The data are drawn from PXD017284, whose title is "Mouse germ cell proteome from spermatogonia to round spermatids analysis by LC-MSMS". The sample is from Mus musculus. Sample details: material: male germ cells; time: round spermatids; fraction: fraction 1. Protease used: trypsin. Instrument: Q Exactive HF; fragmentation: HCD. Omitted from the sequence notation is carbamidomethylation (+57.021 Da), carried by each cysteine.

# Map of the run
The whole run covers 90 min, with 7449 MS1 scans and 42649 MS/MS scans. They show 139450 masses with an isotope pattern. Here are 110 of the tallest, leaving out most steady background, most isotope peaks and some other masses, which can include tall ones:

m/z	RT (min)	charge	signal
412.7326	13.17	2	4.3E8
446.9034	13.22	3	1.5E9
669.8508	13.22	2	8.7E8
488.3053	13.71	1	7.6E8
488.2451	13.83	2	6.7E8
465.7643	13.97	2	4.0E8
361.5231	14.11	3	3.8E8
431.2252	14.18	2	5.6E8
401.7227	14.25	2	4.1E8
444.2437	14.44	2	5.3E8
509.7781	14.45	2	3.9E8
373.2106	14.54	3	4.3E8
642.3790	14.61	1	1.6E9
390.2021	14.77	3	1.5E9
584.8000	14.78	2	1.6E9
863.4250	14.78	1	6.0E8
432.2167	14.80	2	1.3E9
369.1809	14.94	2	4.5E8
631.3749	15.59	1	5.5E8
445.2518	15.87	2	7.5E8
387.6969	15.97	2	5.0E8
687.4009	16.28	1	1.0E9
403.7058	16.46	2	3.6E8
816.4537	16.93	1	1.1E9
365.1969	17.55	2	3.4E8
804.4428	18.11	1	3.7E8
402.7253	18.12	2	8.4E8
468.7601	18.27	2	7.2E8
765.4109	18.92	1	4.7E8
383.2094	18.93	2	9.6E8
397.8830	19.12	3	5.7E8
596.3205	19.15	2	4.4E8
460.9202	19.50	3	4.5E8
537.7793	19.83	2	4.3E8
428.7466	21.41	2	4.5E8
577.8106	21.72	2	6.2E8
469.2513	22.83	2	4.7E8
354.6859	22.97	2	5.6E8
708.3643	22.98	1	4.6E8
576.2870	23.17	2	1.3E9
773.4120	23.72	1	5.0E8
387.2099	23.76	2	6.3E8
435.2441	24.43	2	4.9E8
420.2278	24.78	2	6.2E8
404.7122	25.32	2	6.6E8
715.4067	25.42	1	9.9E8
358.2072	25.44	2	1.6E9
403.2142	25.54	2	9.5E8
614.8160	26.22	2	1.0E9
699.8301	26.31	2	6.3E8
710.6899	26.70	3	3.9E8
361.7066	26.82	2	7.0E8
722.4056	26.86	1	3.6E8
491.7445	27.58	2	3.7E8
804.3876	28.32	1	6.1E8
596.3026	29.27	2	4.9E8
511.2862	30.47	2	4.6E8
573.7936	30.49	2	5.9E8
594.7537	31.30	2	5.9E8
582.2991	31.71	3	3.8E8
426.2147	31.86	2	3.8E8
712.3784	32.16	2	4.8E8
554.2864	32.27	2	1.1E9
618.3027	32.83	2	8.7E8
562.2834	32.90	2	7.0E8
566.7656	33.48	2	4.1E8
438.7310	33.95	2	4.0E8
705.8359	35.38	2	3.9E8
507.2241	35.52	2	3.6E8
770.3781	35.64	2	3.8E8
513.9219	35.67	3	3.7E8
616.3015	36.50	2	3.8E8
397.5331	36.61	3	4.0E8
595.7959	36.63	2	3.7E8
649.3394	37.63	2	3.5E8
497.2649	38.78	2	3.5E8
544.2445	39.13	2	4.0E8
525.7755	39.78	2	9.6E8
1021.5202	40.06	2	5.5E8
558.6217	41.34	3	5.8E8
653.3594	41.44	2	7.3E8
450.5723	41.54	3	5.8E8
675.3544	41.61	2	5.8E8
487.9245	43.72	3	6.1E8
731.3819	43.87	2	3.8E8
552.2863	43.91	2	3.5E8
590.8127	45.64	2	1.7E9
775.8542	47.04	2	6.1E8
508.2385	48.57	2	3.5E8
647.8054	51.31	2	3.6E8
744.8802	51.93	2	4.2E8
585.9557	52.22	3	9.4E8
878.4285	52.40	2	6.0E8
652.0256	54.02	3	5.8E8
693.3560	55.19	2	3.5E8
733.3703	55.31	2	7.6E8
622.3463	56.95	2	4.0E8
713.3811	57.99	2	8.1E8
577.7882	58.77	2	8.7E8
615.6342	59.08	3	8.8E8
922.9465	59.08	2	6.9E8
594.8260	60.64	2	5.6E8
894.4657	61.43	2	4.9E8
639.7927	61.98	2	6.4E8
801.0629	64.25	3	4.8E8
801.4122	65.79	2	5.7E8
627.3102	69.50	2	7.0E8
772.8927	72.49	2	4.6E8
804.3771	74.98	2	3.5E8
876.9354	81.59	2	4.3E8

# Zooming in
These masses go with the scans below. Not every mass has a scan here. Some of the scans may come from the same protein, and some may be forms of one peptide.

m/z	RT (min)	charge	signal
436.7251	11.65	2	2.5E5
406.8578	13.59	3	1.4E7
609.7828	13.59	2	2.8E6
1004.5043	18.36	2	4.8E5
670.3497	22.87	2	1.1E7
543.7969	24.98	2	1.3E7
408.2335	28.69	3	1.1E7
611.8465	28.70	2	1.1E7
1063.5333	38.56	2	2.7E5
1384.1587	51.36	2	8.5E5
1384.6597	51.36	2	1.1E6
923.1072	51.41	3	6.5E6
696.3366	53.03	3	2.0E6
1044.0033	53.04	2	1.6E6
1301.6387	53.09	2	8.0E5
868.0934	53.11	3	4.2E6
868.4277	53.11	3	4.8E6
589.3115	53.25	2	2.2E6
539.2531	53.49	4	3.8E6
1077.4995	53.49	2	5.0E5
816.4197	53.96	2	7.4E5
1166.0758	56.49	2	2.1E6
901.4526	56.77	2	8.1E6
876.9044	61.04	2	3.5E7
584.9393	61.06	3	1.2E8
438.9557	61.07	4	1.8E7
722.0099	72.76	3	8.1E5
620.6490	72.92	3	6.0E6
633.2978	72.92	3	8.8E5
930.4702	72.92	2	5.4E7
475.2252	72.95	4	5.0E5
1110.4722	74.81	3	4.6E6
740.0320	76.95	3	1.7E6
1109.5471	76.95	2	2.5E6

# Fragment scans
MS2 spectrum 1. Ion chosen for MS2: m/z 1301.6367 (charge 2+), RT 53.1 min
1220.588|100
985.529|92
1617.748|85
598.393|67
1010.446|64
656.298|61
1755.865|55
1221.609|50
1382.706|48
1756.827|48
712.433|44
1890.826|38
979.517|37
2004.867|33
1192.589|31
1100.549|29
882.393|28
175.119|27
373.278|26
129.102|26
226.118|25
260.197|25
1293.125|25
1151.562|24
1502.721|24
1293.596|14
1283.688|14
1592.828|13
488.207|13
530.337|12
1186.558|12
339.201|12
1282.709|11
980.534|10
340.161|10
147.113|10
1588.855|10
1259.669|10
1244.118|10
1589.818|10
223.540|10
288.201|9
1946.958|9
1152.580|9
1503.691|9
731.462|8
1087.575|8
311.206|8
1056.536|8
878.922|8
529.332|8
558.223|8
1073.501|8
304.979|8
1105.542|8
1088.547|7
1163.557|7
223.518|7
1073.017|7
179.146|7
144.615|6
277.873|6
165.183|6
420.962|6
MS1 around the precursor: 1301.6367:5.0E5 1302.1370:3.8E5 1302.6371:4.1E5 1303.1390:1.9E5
Rank 1: DRESPAPEQPLPNAN(deam)GTDNPGAILK
ID confidence: very high
Source protein: BTB/POZ domain-containing protein KCTD19 (Kctd19, Q562E2)
Marked peaks:
| m/z | ion |
|---|---|
| 1220.588 | b11 |
| 985.529 | y10 |
| 1617.748 | b15 |
| 598.393 | y6 |
| 1010.446 | b9 |
| 656.298 | b6 |
| 1382.706 | y14 |
| 712.433 | y7 |
| 1890.826 | b18 |
| 2004.867 | b19 |
| 1192.589 | a11 |
| 1100.549 | y11 |
| 882.393 | b8 |
| 373.278 | y3 |
| 129.102 | y1-H2O |
| 226.118 | QP internal |
| 260.197 | y2 |
| 1293.125 | p-NH3++ |
| 1502.721 | b14 |
| 1592.828 | y16 |
| 488.207 | b4 |
| 339.201 | QPL internal |
| 340.161 | NPGA internal |
| 147.113 | y1 |
| 1244.118 | y24++ |
| 1946.958 | y19 |

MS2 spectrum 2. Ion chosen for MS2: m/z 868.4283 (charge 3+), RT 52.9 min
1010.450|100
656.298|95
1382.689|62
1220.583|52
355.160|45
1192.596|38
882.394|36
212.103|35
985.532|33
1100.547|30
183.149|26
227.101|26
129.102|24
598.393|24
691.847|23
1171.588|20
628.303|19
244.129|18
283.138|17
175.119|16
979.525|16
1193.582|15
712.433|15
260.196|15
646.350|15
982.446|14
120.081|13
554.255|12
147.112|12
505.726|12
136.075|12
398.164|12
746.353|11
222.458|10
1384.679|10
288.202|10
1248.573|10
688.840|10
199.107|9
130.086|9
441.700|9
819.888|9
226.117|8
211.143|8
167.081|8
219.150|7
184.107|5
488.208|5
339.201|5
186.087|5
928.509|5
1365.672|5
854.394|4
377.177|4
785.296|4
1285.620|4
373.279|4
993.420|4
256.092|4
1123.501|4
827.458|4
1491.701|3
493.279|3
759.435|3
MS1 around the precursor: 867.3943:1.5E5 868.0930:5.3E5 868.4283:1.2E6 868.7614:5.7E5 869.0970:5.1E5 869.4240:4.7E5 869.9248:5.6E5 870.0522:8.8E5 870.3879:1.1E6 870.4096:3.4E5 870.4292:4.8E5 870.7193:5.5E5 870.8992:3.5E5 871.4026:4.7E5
Rank 1: DRESPAPEQPLPNAN(deam)GTDNPGAILK as its M+1 isotope
ID confidence: high
Source protein: BTB/POZ domain-containing protein KCTD19 (Kctd19, Q562E2)
Marked peaks:
| m/z | ion |
|---|---|
| 1010.450 | b9 |
| 656.298 | b6 |
| 1382.689 | y14 |
| 1220.583 | b11 |
| 355.160 | PEQ internal |
| 1192.596 | a11 |
| 882.394 | b8 |
| 212.103 | PN internal |
| 985.532 | y10 |
| 1100.547 | y11 |
| 183.149 | PL-CO internal |
| 227.101 | PE internal |
| 129.102 | y1-H2O |
| 598.393 | y6 |
| 691.847 | y14++ |
| 1171.588 | y12 |
| 628.303 | a6 |
| 283.138 | PNA internal |
| 712.433 | y7 |
| 260.196 | y2 |
| 554.255 | b10++ |
| 147.112 | y1 |
| 505.726 | b9++ |
| 398.164 | PNAN(deam) internal |
| 199.107 | PE-CO internal |
| 130.086 | y1-NH3 |
| 441.700 | b8++ |
| 226.117 | QP internal |
| 211.143 | PL internal |
| 184.107 | PN-CO internal |
| 488.208 | b4 |
| 339.201 | QPL internal |
| 186.087 | NA internal |
| 928.509 | y9 |
| 1365.672 | y14-NH3 |
| 854.394 | a8 |
| 377.177 | b7++ |
| 1285.620 | y13 |
| 373.279 | y3 |
| 993.420 | b9-NH3 |
| 827.458 | y8 |
| 493.279 | PLPNA internal |

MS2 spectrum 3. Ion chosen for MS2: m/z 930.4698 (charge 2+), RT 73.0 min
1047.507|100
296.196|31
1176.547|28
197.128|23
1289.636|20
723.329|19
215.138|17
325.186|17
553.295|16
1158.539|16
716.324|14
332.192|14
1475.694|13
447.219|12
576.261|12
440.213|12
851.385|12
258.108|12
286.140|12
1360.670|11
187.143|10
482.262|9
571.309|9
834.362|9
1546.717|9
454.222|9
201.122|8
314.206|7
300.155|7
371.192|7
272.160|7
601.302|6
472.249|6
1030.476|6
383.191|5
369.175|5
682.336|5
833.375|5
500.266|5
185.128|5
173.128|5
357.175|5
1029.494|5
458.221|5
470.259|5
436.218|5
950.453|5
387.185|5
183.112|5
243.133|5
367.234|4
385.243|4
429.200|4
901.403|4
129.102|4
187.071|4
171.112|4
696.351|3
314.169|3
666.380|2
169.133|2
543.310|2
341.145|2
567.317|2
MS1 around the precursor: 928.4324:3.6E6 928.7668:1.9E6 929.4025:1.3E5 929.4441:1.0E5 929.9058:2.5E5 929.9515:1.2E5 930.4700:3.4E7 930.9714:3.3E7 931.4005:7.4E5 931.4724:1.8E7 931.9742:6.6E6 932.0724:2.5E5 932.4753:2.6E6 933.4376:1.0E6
Rank 1: LTVADALEPVQFEDGQK
ID confidence: very high
Source protein: cAMP-dependent protein kinase type I-alpha regulatory subunit (Prkar1a, Q9DBC7)
Marked peaks:
| m/z | ion |
|---|---|
| 1047.507 | y9 |
| 296.196 | b3-H2O |
| 1176.547 | y10 |
| 197.128 | b2-H2O |
| 1289.636 | y11 |
| 723.329 | y6 |
| 215.138 | b2 |
| 325.186 | PVQ internal |
| 553.295 | b6-H2O |
| 1158.539 | y10-H2O |
| 716.324 | PVQFED internal |
| 332.192 | y3 |
| 1475.694 | y13 |
| 447.219 | y4 |
| 576.261 | y5 |
| 851.385 | y7 |
| 258.108 | ADA internal |
| 286.140 | VAD internal |
| 1360.670 | y12 |
| 187.143 | a2 |
| 482.262 | b5-H2O |
| 571.309 | b6 |
| 834.362 | y7-NH3 |
| 1546.717 | y14 |
| 201.122 | TV internal |
| 314.206 | b3 |
| 300.155 | DAL internal |
| 371.192 | ADAL internal |
| 272.160 | TVA internal |
| 1030.476 | y9-NH3 |
| 833.375 | y7-H2O |
| 500.266 | b5 |
| 185.128 | AL internal |
| 173.128 | TV-CO internal |
| 357.175 | VADA internal |
| 1029.494 | y9-H2O |
| 950.453 | y8 |
| 387.185 | TVAD internal |
| 183.112 | TV-H2O internal |
| 243.133 | LE internal |
| 367.234 | b4-H2O |
| 385.243 | b4 |
| 129.102 | y1-H2O |
| 187.071 | AD internal |
| 171.112 | VA internal |
| 314.169 | ALE internal |
| 666.380 | b7-H2O |
| 543.310 | a6 |

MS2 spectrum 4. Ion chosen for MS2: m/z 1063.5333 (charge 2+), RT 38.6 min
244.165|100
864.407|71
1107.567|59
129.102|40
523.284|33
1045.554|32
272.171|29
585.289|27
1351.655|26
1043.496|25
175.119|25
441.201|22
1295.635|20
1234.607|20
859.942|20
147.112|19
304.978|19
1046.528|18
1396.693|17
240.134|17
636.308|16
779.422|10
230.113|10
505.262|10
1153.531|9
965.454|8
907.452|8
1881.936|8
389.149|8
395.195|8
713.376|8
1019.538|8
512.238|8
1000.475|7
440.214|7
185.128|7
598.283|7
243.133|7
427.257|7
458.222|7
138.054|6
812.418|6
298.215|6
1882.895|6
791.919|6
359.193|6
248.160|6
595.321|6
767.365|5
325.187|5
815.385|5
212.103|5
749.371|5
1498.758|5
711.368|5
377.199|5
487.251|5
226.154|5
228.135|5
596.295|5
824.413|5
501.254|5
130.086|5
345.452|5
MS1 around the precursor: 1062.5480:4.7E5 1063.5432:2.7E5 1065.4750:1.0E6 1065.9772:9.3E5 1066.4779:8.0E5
Rank 1: QTLDASLTSTPPAEKPEDPK as its M+1 isotope
ID confidence: very high
Source protein: Mitochondrial potassium channel ATP-binding subunit (Abcb8, Q9CXJ4)
Marked peaks:
| m/z | ion |
|---|---|
| 244.165 | y2 |
| 1107.567 | y10 |
| 129.102 | y1-H2O |
| 523.284 | PPAEK internal |
| 585.289 | y5 |
| 441.201 | b4-NH3 |
| 1295.635 | y12 |
| 147.112 | y1 |
| 1396.693 | y13 |
| 230.113 | b2 |
| 1881.936 | b18 |
| 395.195 | PPAE internal |
| 713.376 | y6 |
| 512.238 | b5-NH3 |
| 440.214 | b4-H2O |
| 598.283 | b6-H2O |
| 458.222 | b4 |
| 812.418 | b8-H2O |
| 359.193 | y3 |
| 325.187 | b3-H2O |
| 212.103 | b2-H2O |
| 711.368 | b7-H2O |
| 226.154 | y2-H2O |
| 596.295 | y11-NH3++ |
| 824.413 | y7-H2O |
| 130.086 | y1-NH3 |

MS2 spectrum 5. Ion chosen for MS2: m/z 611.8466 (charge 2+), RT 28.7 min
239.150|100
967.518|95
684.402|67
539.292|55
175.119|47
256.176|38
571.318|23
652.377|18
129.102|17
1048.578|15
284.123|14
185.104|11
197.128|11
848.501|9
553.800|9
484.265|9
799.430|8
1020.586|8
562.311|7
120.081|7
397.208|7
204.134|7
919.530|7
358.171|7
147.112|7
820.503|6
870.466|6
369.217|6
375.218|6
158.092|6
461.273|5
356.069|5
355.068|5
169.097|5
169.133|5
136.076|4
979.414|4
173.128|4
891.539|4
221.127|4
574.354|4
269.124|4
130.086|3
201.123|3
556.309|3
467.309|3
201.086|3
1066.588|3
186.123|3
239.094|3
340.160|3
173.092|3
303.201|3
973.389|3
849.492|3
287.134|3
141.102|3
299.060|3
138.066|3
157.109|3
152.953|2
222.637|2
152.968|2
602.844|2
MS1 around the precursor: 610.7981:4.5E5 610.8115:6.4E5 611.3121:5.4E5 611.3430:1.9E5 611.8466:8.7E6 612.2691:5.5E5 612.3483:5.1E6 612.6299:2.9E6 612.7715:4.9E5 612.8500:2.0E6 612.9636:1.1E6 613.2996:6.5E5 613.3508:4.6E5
Rank 1: VRPADIPVAER
ID confidence: very high
Source protein: BTB/POZ domain-containing protein KCTD19 (Kctd19, Q562E2)
Marked peaks:
| m/z | ion |
|---|---|
| 239.150 | b2-NH3 |
| 967.518 | y9 |
| 684.402 | y6 |
| 539.292 | b5 |
| 175.119 | y1 |
| 256.176 | b2 |
| 571.318 | y5 |
| 652.377 | b6 |
| 1048.578 | b10 |
| 284.123 | PAD internal |
| 197.128 | PV internal |
| 848.501 | b8 |
| 553.800 | y10-NH3++ |
| 484.265 | y9++ |
| 799.430 | y7 |
| 1020.586 | a10 |
| 562.311 | y10++ |
| 397.208 | PADI internal |
| 919.530 | b9 |
| 358.171 | y3-NH3 |
| 820.503 | a8 |
| 870.466 | y8 |
| 375.218 | b7++ |
| 158.092 | y1-NH3 |
| 169.097 | PA internal |
| 169.133 | PV-CO internal |
| 891.539 | a9 |
| 201.086 | AE internal |
| 173.092 | AE-CO internal |
| 287.134 | y2-NH3 |
| 141.102 | PA-CO internal |
| 157.109 | y1-H2O |
| 602.844 | p-H2O++ |

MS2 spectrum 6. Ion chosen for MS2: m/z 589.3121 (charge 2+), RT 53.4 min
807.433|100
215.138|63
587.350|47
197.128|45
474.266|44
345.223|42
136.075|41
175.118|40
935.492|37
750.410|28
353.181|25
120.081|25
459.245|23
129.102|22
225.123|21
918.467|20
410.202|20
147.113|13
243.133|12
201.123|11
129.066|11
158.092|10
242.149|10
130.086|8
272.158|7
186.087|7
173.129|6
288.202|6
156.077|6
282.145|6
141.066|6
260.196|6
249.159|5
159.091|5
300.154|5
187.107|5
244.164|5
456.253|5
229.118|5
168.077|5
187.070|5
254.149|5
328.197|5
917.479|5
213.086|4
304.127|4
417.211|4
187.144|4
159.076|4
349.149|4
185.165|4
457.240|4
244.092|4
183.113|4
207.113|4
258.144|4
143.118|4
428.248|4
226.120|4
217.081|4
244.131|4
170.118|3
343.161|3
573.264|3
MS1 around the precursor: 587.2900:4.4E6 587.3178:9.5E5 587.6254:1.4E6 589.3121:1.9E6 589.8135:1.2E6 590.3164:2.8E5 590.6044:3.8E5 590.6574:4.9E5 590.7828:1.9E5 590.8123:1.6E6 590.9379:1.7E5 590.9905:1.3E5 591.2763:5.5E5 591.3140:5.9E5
Rank 1: ELQGYIEGIR
ID confidence: very high
Source protein: Cation channel sperm-associated auxiliary subunit zeta (Catsperz, Q9CQP8)
Marked peaks:
| m/z | ion |
|---|---|
| 807.433 | y7 |
| 215.138 | a2 |
| 587.350 | y5 |
| 474.266 | y4 |
| 345.223 | y3 |
| 136.075 | Y immonium |
| 175.118 | y1 |
| 935.492 | y8 |
| 750.410 | y6 |
| 353.181 | b3-H2O |
| 459.245 | y8-H2O++ |
| 225.123 | b2-H2O |
| 918.467 | y8-NH3 |
| 410.202 | b4-H2O |
| 243.133 | b2 |
| 158.092 | y1-NH3 |
| 242.149 | LQ internal |
| 186.087 | QG internal |
| 288.202 | y2 |
| 282.145 | IEG-H2O internal |
| 300.154 | IEG internal |
| 456.253 | y4-H2O |
| 187.070 | EG internal |
| 328.197 | y3-NH3 |
| 917.479 | y8-H2O |
| 159.076 | EG-CO internal |
| 349.149 | QGY internal |
| 457.240 | y4-NH3 |
| 573.264 | b5-H2O |

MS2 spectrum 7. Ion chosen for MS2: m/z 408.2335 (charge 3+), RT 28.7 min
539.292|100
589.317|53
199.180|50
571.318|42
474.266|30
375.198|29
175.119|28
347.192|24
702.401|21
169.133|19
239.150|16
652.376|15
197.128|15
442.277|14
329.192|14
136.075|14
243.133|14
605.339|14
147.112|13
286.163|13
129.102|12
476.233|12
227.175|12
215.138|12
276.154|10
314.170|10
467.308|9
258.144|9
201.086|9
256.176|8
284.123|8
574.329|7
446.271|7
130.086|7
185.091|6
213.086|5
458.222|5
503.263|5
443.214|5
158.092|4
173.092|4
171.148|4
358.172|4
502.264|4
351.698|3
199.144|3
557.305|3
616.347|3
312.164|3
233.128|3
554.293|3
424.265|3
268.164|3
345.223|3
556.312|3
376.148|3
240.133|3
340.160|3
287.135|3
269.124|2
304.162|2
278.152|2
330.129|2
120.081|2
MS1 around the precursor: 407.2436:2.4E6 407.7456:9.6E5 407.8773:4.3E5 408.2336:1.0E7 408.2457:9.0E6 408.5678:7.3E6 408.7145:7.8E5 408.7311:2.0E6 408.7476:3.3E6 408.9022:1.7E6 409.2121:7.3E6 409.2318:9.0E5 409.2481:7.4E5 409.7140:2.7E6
Same neutral mass as scan 5, at another charge and at about the same time. The peaks in common include scan 5's b2, b5, b6, y1 and y5.
Rank 1: VRPADIPVAER
ID confidence: very high
Source protein: BTB/POZ domain-containing protein KCTD19 (Kctd19, Q562E2)
Marked peaks:
| m/z | ion |
|---|---|
| 539.292 | b5 |
| 571.318 | y5 |
| 474.266 | y4 |
| 375.198 | y3 |
| 175.119 | y1 |
| 239.150 | b2-NH3 |
| 652.376 | b6 |
| 286.163 | y5++ |
| 256.176 | b2 |
| 284.123 | PAD internal |
| 158.092 | y1-NH3 |
| 358.172 | y3-NH3 |
| 554.293 | y5-NH3 |
| 424.265 | b4 |
| 268.164 | PVA internal |
| 287.135 | y2-NH3 |
| 304.162 | y2 |
| 120.081 | b2-NH3++ |

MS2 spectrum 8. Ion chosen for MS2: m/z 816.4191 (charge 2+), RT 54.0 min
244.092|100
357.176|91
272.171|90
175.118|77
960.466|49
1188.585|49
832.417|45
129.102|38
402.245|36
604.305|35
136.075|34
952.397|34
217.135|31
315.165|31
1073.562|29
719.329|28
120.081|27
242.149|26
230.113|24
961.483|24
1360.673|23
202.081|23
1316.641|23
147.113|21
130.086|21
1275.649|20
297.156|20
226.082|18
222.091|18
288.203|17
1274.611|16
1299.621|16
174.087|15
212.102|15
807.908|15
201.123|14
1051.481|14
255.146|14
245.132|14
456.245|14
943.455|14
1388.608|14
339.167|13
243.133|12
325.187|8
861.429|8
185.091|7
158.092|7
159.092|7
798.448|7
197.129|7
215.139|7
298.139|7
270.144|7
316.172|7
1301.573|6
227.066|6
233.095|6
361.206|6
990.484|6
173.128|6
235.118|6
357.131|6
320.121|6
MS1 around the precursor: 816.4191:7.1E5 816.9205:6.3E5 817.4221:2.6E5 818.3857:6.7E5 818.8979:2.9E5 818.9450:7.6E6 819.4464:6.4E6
Rank 1: RYVLEEAEQLEPR
ID confidence: moderate
Source protein: Pre-mRNA-splicing factor 38A (Prpf38a, Q4FK66), if the peptide is right
Marked peaks:
| m/z | ion |
|---|---|
| 272.171 | y2 |
| 175.118 | y1 |
| 136.075 | Y immonium |
| 1360.673 | b11 |
| 807.908 | p-NH3++ |
| 255.146 | y2-NH3 |
| 158.092 | y1-NH3 |
| 990.484 | b8 |

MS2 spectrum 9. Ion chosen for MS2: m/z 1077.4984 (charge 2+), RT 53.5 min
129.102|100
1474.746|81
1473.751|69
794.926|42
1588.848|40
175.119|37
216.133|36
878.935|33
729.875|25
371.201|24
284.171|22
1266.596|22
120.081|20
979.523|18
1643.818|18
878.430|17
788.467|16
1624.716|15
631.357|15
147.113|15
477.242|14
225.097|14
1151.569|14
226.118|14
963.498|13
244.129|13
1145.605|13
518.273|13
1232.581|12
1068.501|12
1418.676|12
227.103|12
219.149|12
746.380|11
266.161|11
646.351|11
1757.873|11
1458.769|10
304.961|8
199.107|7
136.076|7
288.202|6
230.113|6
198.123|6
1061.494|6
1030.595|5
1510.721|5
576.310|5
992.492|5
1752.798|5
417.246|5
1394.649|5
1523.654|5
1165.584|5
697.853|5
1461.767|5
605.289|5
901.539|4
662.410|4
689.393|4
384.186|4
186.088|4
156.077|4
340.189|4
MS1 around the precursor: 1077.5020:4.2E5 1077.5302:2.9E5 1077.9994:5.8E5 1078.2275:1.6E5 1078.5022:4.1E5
Rank 1: GESKKDDEENYLDLFSHK
ID confidence: very high
Source protein: KH domain-containing, RNA-binding, signal transduction-associated protein 1 (Khdrbs1, Q60749)
Marked peaks:
| m/z | ion |
|---|---|
| 129.102 | y1-H2O |
| 371.201 | y3 |
| 284.171 | y2 |
| 120.081 | F immonium |
| 1624.716 | y13 |
| 631.357 | y5 |
| 147.113 | y1 |
| 518.273 | y4 |
| 1068.501 | p-H2O++ |
| 746.380 | y6 |
| 266.161 | y2-H2O |
| 136.076 | Y immonium |
| 1752.798 | y14 |
| 1394.649 | y11 |
| 1523.654 | b13 |
| 384.186 | b4-H2O |

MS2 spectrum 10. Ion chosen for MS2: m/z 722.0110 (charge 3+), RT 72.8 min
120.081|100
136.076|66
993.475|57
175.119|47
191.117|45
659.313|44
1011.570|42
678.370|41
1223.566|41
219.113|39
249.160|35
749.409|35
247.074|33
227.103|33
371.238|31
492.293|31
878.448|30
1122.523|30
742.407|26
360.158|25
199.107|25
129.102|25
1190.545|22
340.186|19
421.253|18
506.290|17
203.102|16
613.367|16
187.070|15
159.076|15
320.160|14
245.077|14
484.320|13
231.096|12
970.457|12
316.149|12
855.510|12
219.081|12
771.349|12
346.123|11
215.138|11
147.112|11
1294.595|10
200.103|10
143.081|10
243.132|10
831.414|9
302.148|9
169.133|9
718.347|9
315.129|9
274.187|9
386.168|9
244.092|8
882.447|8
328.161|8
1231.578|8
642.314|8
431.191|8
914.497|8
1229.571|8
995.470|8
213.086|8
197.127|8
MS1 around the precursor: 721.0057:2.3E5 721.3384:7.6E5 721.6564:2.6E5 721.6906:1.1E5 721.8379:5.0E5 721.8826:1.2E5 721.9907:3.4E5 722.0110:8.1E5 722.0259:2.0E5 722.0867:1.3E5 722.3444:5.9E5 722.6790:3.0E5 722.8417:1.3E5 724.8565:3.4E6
Rank 1: YLPELMAEKDSLDPSFTHA
ID confidence: low
Source protein: KH domain-containing, RNA-binding, signal transduction-associated protein 1 (Khdrbs1, Q60749) (or a close relative), if the peptide is right
Marked peaks:
| m/z | ion |
|---|---|
| 120.081 | F immonium |
| 136.076 | Y immonium |
| 659.313 | y6 |
| 249.160 | a2 |
| 328.161 | y3 |

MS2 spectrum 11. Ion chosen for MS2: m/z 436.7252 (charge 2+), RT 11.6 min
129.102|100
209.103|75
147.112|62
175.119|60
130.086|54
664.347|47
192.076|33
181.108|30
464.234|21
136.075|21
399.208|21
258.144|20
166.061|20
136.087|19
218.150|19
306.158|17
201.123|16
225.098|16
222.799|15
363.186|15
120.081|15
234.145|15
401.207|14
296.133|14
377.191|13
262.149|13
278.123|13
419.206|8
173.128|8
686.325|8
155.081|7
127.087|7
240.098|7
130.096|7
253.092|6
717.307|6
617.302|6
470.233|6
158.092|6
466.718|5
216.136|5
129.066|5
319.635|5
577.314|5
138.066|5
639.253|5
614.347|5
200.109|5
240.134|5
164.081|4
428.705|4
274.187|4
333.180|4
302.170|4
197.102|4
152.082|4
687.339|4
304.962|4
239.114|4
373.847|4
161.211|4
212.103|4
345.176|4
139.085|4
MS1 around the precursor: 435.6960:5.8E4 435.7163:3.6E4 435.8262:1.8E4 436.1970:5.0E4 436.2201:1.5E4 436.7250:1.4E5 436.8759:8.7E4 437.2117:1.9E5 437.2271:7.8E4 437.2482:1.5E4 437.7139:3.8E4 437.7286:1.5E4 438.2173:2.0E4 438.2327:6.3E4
Rank 1: AHSITSEK
ID confidence: very high
Source protein: BTB/POZ domain-containing protein KCTD19 (Kctd19, Q562E2)
Marked peaks:
| m/z | ion |
|---|---|
| 129.102 | y1-H2O |
| 209.103 | b2 |
| 147.112 | y1 |
| 130.086 | y1-NH3 |
| 664.347 | y6 |
| 181.108 | a2 |
| 464.234 | y4 |
| 258.144 | y2-H2O |
| 363.186 | y3 |
| 401.207 | y7++ |
| 296.133 | b3 |
| 278.123 | b3-H2O |
| 577.314 | y5 |
| 302.170 | SIT internal |
| 345.176 | y3-H2O |

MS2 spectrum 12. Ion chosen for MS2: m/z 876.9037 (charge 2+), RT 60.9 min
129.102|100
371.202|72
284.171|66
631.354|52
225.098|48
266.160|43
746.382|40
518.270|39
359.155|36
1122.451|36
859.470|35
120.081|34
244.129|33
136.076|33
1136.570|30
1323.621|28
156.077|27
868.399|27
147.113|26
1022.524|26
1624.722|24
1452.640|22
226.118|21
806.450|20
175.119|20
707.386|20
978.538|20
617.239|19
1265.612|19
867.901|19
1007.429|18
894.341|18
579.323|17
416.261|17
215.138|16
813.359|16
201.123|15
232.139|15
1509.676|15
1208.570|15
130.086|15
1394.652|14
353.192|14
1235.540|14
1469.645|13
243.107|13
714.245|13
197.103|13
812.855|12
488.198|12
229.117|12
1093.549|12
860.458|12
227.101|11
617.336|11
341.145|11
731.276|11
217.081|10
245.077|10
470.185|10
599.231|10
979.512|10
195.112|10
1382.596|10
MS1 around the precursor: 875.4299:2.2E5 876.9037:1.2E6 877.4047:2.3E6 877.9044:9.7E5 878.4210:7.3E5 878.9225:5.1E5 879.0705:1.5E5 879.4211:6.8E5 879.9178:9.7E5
Compared with scan 9, the neutral mass is about 401.19 Da lighter. Shared peaks include that scan's y1, y2, y3, y4, y5, y6, y11 and y13. Moved by the same mass: scan 9's b13 to 1122.451 (b9 here).
Rank 1: KDDEENYLDLFSHK
ID confidence: very high
Source protein: KH domain-containing, RNA-binding, signal transduction-associated protein 1 (Khdrbs1, Q60749)
Marked peaks:
| m/z | ion |
|---|---|
| 129.102 | y1-H2O |
| 371.202 | y3 |
| 284.171 | y2 |
| 631.354 | y5 |
| 225.098 | SH internal |
| 266.160 | y2-H2O |
| 746.382 | y6 |
| 518.270 | y4 |
| 359.155 | b3 |
| 1122.451 | b9 |
| 859.470 | y7 |
| 120.081 | F immonium |
| 244.129 | b2 |
| 136.076 | Y immonium |
| 1136.570 | y9 |
| 868.399 | p-NH3++ |
| 147.113 | y1 |
| 1022.524 | y8 |
| 1624.722 | y13 |
| 226.118 | b2-H2O |
| 617.239 | b5 |
| 1265.612 | y10 |
| 867.901 | p-H2O++ |
| 1007.429 | b8 |
| 894.341 | b7 |
| 813.359 | y13++ iso1 |
| 201.123 | LD-CO internal |
| 1509.676 | y12 |
| 130.086 | y1-NH3 |
| 1394.652 | y11 |
| 353.192 | y3-H2O |
| 1235.540 | b10 |
| 1469.645 | b12 |
| 197.103 | SH-CO internal |
| 812.855 | y13++ |
| 488.198 | b4 |
| 229.117 | LD internal |
| 227.101 | b2-NH3 |
| 341.145 | b3-H2O |
| 731.276 | b6 |
| 217.081 | DE-CO internal |
| 245.077 | DE internal |
| 470.185 | b4-H2O |
| 599.231 | b5-H2O |
| 1382.596 | b11 |

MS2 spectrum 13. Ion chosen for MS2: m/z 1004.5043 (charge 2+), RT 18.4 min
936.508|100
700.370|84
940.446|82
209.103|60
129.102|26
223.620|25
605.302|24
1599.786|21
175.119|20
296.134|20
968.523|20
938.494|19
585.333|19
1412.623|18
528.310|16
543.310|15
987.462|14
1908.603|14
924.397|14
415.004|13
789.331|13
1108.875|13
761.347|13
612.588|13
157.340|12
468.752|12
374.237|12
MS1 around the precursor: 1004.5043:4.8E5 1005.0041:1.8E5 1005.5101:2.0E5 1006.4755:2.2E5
Against scan 11, the neutral mass is about 1135.56 Da heavier. Shared peaks include that scan's b2 and b3. Moved by the same mass: scan 11's y4 to 1599.786 (y17 here).
Rank 1: AHSITSEKDAGPQTGPGAGVK
ID confidence: high
Source protein: BTB/POZ domain-containing protein KCTD19 (Kctd19, Q562E2)
Marked peaks:
| m/z | ion |
|---|---|
| 209.103 | b2 |
| 129.102 | y1-H2O |
| 1599.786 | y17 |
| 296.134 | b3 |
| 585.333 | y7 |
| 528.310 | y6 |
| 374.237 | y4 |

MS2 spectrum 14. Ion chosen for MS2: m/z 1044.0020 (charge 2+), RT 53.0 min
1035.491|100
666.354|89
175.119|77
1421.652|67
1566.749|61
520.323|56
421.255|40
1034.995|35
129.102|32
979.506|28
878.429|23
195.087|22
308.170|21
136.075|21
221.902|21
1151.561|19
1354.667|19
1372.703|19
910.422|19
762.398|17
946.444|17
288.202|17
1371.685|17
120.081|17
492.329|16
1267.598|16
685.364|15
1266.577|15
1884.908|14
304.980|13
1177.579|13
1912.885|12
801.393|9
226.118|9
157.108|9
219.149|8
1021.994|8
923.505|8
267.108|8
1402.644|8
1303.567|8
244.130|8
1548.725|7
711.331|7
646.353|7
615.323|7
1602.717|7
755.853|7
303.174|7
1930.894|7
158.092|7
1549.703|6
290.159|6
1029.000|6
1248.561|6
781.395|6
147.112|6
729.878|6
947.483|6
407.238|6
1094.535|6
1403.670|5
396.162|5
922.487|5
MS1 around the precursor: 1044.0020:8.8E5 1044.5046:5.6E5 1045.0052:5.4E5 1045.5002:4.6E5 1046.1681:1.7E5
Rank 1: RGAISAEVYTEEDAASYVR
ID confidence: very high
Source protein: cAMP-dependent protein kinase type I-alpha regulatory subunit (Prkar1a, Q9DBC7)
Marked peaks:
| m/z | ion |
|---|---|
| 1035.491 | p-NH3++ |
| 666.354 | y6 |
| 175.119 | y1 |
| 1421.652 | b13 |
| 1034.995 | p-H2O++ |
| 136.075 | Y immonium |
| 910.422 | y8 |
| 685.364 | b7 |
| 1177.579 | b11 |
| 1912.885 | b18 |
| 157.108 | y1-H2O |
| 1402.644 | y12 |
| 1303.567 | y11 |
| 711.331 | b13++ |
| 1602.717 | y14 |
| 1930.894 | y18 |
| 158.092 | y1-NH3 |
| 947.483 | b9 |

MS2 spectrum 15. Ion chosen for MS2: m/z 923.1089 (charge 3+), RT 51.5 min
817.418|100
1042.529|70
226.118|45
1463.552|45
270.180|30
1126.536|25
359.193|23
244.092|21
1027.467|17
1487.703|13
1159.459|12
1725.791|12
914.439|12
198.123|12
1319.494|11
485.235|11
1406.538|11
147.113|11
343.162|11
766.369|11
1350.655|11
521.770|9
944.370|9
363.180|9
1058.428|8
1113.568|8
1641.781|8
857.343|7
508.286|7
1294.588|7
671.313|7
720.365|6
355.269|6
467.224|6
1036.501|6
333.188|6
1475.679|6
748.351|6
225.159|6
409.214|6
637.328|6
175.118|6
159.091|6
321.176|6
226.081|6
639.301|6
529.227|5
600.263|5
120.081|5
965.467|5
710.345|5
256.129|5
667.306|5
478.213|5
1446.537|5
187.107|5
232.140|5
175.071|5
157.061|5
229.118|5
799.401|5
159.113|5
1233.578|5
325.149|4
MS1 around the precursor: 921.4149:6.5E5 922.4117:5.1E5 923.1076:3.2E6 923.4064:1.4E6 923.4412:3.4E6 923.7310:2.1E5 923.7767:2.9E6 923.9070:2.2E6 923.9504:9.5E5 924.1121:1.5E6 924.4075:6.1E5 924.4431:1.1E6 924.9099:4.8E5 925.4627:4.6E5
Rank 1: SSSVEEASLHVPSGSEAAPQPGTSAAWK
ID confidence: high
Source protein: BTB/POZ domain-containing protein KCTD19 (Kctd19, Q562E2)
Marked peaks:
| m/z | ion |
|---|---|
| 817.418 | y8 |
| 1042.529 | y10 |
| 226.118 | PQ internal |
| 1126.536 | b11 |
| 244.092 | b3-H2O |
| 1027.467 | b10 |
| 1725.791 | b18 |
| 198.123 | PQ-CO internal |
| 485.235 | PGTSAA internal |
| 147.113 | y1 |
| 343.162 | b4-H2O |
| 521.770 | y10++ |
| 1113.568 | y11 |
| 1641.781 | y17 |
| 720.365 | y7 |
| 333.188 | y2 |
| 409.214 | y8++ |
| 159.091 | W immonium |
| 529.227 | PSGSEA internal |
| 256.129 | PGT internal |
| 187.107 | SV internal |
| 175.071 | b2 |
| 157.061 | b2-H2O |
| 229.118 | VE internal |
| 799.401 | y8-H2O |
| 159.113 | SV-CO internal |
Another precursor seems to contribute: VGLIGSCTNSSYEDMGR, 2+, precursor 923.41. Ions: y1 175.118, y2 232.140, b3 270.180, y3 363.180, y7 857.343, y8 944.370, y10 1159.459, y11 1319.494, y13 1463.552

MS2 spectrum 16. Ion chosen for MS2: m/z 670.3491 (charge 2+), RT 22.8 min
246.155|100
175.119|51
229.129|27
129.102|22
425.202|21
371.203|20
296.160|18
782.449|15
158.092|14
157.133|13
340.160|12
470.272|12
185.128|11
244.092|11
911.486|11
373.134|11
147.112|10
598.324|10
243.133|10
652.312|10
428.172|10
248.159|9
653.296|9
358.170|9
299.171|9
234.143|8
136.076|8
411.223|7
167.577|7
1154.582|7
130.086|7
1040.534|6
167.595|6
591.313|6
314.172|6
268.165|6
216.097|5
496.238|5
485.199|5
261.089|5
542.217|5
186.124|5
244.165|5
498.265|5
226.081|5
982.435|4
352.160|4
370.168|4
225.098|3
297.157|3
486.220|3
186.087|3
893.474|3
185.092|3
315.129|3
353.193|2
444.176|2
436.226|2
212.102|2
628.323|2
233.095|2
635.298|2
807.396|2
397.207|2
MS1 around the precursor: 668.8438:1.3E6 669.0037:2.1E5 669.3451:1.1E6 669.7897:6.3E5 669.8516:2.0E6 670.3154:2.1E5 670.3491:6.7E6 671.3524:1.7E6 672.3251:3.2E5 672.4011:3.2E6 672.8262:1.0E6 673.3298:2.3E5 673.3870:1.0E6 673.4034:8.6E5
Rank 1: no confident match

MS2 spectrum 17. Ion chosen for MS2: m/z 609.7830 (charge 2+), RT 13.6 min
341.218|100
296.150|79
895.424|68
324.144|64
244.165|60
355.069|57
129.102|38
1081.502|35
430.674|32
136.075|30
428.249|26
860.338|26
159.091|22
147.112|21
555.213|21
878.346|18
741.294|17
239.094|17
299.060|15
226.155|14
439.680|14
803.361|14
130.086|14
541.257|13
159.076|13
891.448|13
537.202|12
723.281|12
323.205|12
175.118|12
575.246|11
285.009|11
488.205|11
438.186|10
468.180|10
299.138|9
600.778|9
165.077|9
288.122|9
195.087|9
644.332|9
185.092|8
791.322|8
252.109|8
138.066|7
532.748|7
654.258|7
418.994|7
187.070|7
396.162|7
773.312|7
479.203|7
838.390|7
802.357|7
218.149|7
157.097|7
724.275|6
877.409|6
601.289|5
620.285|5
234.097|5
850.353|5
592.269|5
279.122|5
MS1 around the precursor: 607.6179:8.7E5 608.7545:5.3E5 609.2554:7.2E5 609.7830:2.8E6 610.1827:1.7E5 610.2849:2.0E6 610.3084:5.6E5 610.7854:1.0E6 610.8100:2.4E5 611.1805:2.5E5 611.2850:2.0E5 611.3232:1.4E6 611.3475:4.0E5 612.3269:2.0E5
Rank 1: HWGGHSESPPK
ID confidence: very high
Source protein: BTB/POZ domain-containing protein KCTD19 (Kctd19, Q562E2)
Marked peaks:
| m/z | ion |
|---|---|
| 341.218 | y3 |
| 296.150 | a2 |
| 895.424 | y9 |
| 324.144 | b2 |
| 244.165 | y2 |
| 129.102 | y1-H2O |
| 1081.502 | y10 |
| 430.674 | b8-H2O++ |
| 428.249 | y4 |
| 860.338 | b8-H2O |
| 159.091 | W immonium |
| 147.112 | y1 |
| 878.346 | b8 |
| 226.155 | y2-H2O |
| 439.680 | b8++ |
| 130.086 | y1-NH3 |
| 541.257 | y10++ |
| 323.205 | y3-H2O |
| 575.246 | b5 |
| 488.205 | b9++ |
| 438.186 | b4 |
| 600.778 | p-H2O++ |
| 195.087 | GH internal |
| 185.092 | SP internal |
| 791.322 | b7 |
| 252.109 | GGH internal |
| 532.748 | y10-NH3++ |
| 396.162 | b7++ |
| 773.312 | b7-H2O |
| 479.203 | b9-H2O++ |
| 157.097 | SP-CO internal |
| 877.409 | y9-H2O |
| 850.353 | a8 |
| 279.122 | b5-H2O++ |

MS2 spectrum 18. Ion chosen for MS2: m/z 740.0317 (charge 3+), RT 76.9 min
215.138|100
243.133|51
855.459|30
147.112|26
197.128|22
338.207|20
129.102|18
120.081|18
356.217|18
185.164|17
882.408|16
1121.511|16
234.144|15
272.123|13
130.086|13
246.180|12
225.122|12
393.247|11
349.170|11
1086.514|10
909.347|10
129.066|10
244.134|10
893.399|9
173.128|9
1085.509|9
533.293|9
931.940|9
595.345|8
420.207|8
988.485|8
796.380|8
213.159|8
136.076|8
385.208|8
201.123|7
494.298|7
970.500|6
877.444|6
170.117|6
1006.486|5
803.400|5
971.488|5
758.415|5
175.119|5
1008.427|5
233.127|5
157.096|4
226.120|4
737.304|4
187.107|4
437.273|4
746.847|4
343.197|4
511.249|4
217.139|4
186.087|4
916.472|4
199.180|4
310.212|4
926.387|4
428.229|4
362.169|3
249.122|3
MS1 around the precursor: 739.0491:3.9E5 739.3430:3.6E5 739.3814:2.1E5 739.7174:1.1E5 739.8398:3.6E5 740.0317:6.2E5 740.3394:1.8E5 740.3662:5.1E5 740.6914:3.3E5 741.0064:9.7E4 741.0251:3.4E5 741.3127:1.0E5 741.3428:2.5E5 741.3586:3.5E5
Rank 1: EILVGDVGQTVDDPYTTFVK + a sodium ion in place of a proton (+21.982 Da) (site open)
ID confidence: high
Source protein: Cofilin-1 (Cfl1, P18760)
Marked peaks:
| m/z | ion |
|---|---|
| 215.138 | a2 |
| 243.133 | b2 |
| 855.459 | y7 |
| 147.112 | y1 |
| 197.128 | y3++ |
| 338.207 | b3-H2O |
| 129.102 | y1-H2O |
| 120.081 | F immonium |
| 356.217 | b3 |
| 185.164 | LV-CO internal |
| 882.408 | y16++ |
| 272.123 | VGD internal |
| 130.086 | y1-NH3 |
| 246.180 | y2 |
| 225.122 | b2-H2O |
| 393.247 | y3 |
| 173.128 | TV-CO internal |
| 931.940 | y17++ |
| 595.345 | y5 |
| 988.485 | y18++ |
| 796.380 | y14++ |
| 213.159 | LV internal |
| 136.076 | Y immonium |
| 385.208 | LVGD internal |
| 201.123 | TV internal |
| 494.298 | y4 |
| 758.415 | y6 |
| 157.096 | VG internal |
| 437.273 | b4-H2O |
| 746.847 | y13++ |
| 186.087 | GQ internal |
| 428.229 | y7++ |
| 362.169 | PYT internal |
| 249.122 | TF internal |

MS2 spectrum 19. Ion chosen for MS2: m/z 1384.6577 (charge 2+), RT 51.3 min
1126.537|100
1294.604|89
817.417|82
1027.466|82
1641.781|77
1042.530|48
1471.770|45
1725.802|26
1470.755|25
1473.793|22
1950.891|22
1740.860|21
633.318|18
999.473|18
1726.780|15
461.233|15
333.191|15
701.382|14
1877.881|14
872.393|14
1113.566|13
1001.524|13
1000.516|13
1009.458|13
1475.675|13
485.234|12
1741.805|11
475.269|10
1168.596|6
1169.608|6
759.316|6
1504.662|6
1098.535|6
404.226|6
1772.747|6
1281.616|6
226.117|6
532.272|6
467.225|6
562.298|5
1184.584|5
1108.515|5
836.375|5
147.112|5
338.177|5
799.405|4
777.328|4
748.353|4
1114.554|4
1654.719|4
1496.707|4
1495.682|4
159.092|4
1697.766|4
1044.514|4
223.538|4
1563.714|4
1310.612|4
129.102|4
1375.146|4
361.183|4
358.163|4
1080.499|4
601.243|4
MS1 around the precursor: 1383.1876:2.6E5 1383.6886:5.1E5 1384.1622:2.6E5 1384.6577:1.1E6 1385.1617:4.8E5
Rank 1: SSSVEEASLHVPSGSEAAPQPGTSAAWK as its M+1 isotope
ID confidence: very high
Source protein: BTB/POZ domain-containing protein KCTD19 (Kctd19, Q562E2)
Marked peaks:
| m/z | ion |
|---|---|
| 1126.537 | b11 |
| 817.417 | y8 |
| 1027.466 | b10 |
| 1641.781 | y17 |
| 1042.530 | y10 |
| 1725.802 | b18 |
| 1950.891 | b20 |
| 1740.860 | y18 |
| 999.473 | a10 |
| 333.191 | y2 |
| 1877.881 | y19 |
| 872.393 | b9-H2O |
| 1113.566 | y11 |
| 1009.458 | b10-H2O |
| 485.234 | PGTSAA internal |
| 475.269 | y4 |
| 759.316 | b8-H2O |
| 1098.535 | a11 |
| 404.226 | y3 |
| 226.117 | PQ internal |
| 562.298 | y5 |
| 1184.584 | y12 |
| 1108.515 | b11-H2O |
| 147.112 | y1 |
| 799.405 | y8-H2O |
| 777.328 | b8 |
| 159.092 | W immonium |
| 1310.612 | b13 |
| 129.102 | y1-H2O |
| 1375.146 | p-H2O++ |
| 358.163 | VEE internal |
| 601.243 | b6-H2O |

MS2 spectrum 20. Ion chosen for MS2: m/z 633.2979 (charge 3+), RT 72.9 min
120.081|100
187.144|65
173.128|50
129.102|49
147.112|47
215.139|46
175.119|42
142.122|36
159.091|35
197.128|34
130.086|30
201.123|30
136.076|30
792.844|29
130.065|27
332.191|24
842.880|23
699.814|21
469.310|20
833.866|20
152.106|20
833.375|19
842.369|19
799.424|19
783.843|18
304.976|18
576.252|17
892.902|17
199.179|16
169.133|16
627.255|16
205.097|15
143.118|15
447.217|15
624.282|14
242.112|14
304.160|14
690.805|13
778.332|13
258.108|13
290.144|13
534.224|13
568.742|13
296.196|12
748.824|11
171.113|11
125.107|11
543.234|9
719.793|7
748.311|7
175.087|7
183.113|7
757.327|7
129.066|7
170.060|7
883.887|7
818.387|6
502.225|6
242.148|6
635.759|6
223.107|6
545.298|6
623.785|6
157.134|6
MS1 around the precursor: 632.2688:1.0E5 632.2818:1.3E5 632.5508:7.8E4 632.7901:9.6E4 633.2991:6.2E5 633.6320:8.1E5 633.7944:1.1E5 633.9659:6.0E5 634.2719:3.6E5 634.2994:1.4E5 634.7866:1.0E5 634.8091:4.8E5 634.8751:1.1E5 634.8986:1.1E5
Compared with scan 3, the neutral mass is about 37.95 Da heavier. Shared peaks include that scan's b2, y3, y4 and y5.
Rank 1: LTVADALEPVQFEDGQK plus a calcium ion in place of two protons (+37.947 Da), site not determined
ID confidence: high
Source protein: cAMP-dependent protein kinase type I-alpha regulatory subunit (Prkar1a, Q9DBC7)
Marked peaks:
| m/z | ion |
|---|---|
| 120.081 | F immonium |
| 187.144 | a2 |
| 173.128 | TV-CO internal |
| 129.102 | y1-H2O |
| 147.112 | y1 |
| 215.139 | b2 |
| 197.128 | b2-H2O |
| 130.086 | y1-NH3 |
| 201.123 | TV internal |
| 792.844 | y14++ |
| 332.191 | y3 |
| 699.814 | y12++ |
| 833.866 | y15-NH3++ |
| 833.375 | b8-H2O |
| 842.369 | y15++ |
| 783.843 | y14-H2O++ |
| 576.252 | y5 |
| 892.902 | y16++ |
| 143.118 | VA-CO internal |
| 447.217 | y4 |
| 690.805 | y12-H2O++ |
| 258.108 | ADA internal |
| 296.196 | b3-H2O |
| 748.824 | y13-NH3++ |
| 171.113 | VA internal |
| 748.311 | y13-H2O++ |
| 183.113 | TV-H2O internal |
| 757.327 | y13++ |
| 883.887 | y16-H2O++ |

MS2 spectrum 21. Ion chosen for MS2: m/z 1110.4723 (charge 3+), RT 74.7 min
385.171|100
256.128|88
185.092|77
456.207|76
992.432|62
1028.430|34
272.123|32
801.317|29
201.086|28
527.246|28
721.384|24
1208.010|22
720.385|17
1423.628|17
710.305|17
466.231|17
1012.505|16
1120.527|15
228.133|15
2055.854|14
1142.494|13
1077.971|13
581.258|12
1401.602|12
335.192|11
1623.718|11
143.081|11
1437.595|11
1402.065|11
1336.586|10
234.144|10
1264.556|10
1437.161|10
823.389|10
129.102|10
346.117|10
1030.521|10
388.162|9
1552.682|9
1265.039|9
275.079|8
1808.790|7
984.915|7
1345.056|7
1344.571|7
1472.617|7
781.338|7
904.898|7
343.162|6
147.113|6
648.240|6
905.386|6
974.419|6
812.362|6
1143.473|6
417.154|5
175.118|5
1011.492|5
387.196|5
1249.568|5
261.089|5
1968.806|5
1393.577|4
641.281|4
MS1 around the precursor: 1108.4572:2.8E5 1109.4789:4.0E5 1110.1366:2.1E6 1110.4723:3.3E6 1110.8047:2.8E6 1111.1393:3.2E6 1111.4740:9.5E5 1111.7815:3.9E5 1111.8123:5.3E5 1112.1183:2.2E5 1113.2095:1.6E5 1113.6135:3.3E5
Rank 1: unidentified

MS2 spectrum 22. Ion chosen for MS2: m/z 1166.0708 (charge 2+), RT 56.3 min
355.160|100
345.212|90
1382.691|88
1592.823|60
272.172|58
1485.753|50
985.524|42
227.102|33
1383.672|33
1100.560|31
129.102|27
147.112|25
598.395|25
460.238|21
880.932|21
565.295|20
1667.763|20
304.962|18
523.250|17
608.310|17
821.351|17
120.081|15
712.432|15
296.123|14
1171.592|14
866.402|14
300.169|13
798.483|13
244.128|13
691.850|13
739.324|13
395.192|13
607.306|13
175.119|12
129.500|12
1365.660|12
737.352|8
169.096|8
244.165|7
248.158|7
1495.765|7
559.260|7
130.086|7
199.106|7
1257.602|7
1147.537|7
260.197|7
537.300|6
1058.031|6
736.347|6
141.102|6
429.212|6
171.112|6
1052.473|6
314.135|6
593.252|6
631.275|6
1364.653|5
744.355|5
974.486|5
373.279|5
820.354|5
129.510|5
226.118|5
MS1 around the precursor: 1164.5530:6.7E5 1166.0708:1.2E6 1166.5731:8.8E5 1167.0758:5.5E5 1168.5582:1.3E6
Compared with scan 1, this peptide measures about 271.13 Da lighter. Shared peaks include that scan's y2, y3, y6, y7, y10, y11, y14 and y16. Moved by the same mass: scan 1's b9 to 739.324 (b7 here).
Rank 1: ESPAPEQPLPNAN(deam)GTDNPGAILK
ID confidence: very high
Source protein: BTB/POZ domain-containing protein KCTD19 (Kctd19, Q562E2)
Marked peaks:
| m/z | ion |
|---|---|
| 355.160 | PEQ internal |
| 1382.691 | y14 |
| 1592.823 | y16 |
| 985.524 | y10 |
| 1100.560 | y11 |
| 129.102 | y1-H2O |
| 147.112 | y1 |
| 598.395 | y6 |
| 565.295 | PEQPL internal |
| 523.250 | PAPEQ internal |
| 712.432 | y7 |
| 296.123 | b3-H2O |
| 1171.592 | y12 |
| 691.850 | y14++ |
| 739.324 | b7 |
| 395.192 | PAPE internal |
| 1365.660 | y14-NH3 |
| 1495.765 | y15 |
| 130.086 | y1-NH3 |
| 260.197 | y2 |
| 1058.031 | y21++ |
| 314.135 | b3 |
| 593.252 | b6-H2O |
| 373.279 | y3 |
| 226.118 | PGA internal |

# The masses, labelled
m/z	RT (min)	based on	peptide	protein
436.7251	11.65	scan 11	AHSITSEK	Kctd19
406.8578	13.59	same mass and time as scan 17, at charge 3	HWGGHSESPPK	Kctd19
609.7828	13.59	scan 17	HWGGHSESPPK	Kctd19
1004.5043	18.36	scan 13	AHSITSEKDAGPQTGPGAGVK	Kctd19
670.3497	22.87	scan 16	unlabelled	-
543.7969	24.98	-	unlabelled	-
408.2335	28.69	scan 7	VRPADIPVAER	Kctd19
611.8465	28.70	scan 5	VRPADIPVAER	Kctd19
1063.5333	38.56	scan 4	QTLDASLTSTPPAEKPEDPK as its M+1 isotope	Abcb8
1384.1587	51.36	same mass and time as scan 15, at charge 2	SSSVEEASLHVPSGSEAAPQPGTSAAWK	Kctd19
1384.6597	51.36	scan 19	SSSVEEASLHVPSGSEAAPQPGTSAAWK as its M+1 isotope	Kctd19
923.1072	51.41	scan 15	SSSVEEASLHVPSGSEAAPQPGTSAAWK	Kctd19
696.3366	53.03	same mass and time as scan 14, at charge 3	RGAISAEVYTEEDAASYVR	Prkar1a
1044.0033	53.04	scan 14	RGAISAEVYTEEDAASYVR	Prkar1a
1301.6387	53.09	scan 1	DRESPAPEQPLPNAN(deam)GTDNPGAILK	Kctd19
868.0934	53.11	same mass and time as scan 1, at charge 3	DRESPAPEQPLPNAN(deam)GTDNPGAILK	Kctd19
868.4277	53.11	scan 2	DRESPAPEQPLPNAN(deam)GTDNPGAILK as its M+1 isotope	Kctd19
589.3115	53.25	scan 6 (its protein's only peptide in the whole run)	ELQGYIEGIR	Catsperz (rests on one peptide)
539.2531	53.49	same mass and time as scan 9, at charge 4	GESKKDDEENYLDLFSHK	Khdrbs1
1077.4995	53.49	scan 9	GESKKDDEENYLDLFSHK	Khdrbs1
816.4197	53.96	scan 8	RYVLEEAEQLEPR (uncertain)	Prpf38a, if the peptide is right
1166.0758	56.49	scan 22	ESPAPEQPLPNAN(deam)GTDNPGAILK	Kctd19
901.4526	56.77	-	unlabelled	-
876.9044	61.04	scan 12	KDDEENYLDLFSHK	Khdrbs1
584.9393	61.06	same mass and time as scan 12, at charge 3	KDDEENYLDLFSHK	Khdrbs1
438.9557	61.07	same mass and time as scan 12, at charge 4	KDDEENYLDLFSHK	Khdrbs1
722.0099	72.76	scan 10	YLPELMAEKDSLDPSFTHA (only a guess)	Khdrbs1 (or a close relative), if the peptide is right
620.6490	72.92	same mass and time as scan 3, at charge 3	LTVADALEPVQFEDGQK	Prkar1a
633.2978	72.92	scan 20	LTVADALEPVQFEDGQK with a calcium ion in place of two protons (+37.947 Da); the site is not settled	Prkar1a
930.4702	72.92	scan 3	LTVADALEPVQFEDGQK	Prkar1a
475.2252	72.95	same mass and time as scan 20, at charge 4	LTVADALEPVQFEDGQK and a calcium ion in place of two protons (+37.947 Da), position not fixed by the fragments	Prkar1a
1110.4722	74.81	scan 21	unlabelled	-
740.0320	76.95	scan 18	EILVGDVGQTVDDPYTTFVK with a sodium ion in place of a proton (+21.982 Da) (unlocalised)	Cfl1
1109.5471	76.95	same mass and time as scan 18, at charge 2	EILVGDVGQTVDDPYTTFVK + a sodium ion in place of a proton (+21.982 Da) (site open)	Cfl1

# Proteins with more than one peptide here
- Scans 1, 2, 5, 7, 11, 13, 15, 17, 19 and 22: 7 peptides of BTB/POZ domain-containing protein KCTD19 (Kctd19, Q562E2). These scans cover residues 114-124, 601-611, 661-709 and 739-763 of its 927 residues.
- Scans 3, 14 and 20: 2 peptides of cAMP-dependent protein kinase type I-alpha regulatory subunit (Prkar1a, Q9DBC7). These scans cover residues 97-115 and 265-281 of its 381 residues.
- Scans 9 and 12: 2 peptides of KH domain-containing, RNA-binding, signal transduction-associated protein 1 (Khdrbs1, Q60749). These scans cover residues 135-152 of its 443 residues. Scan 10 may belong here too.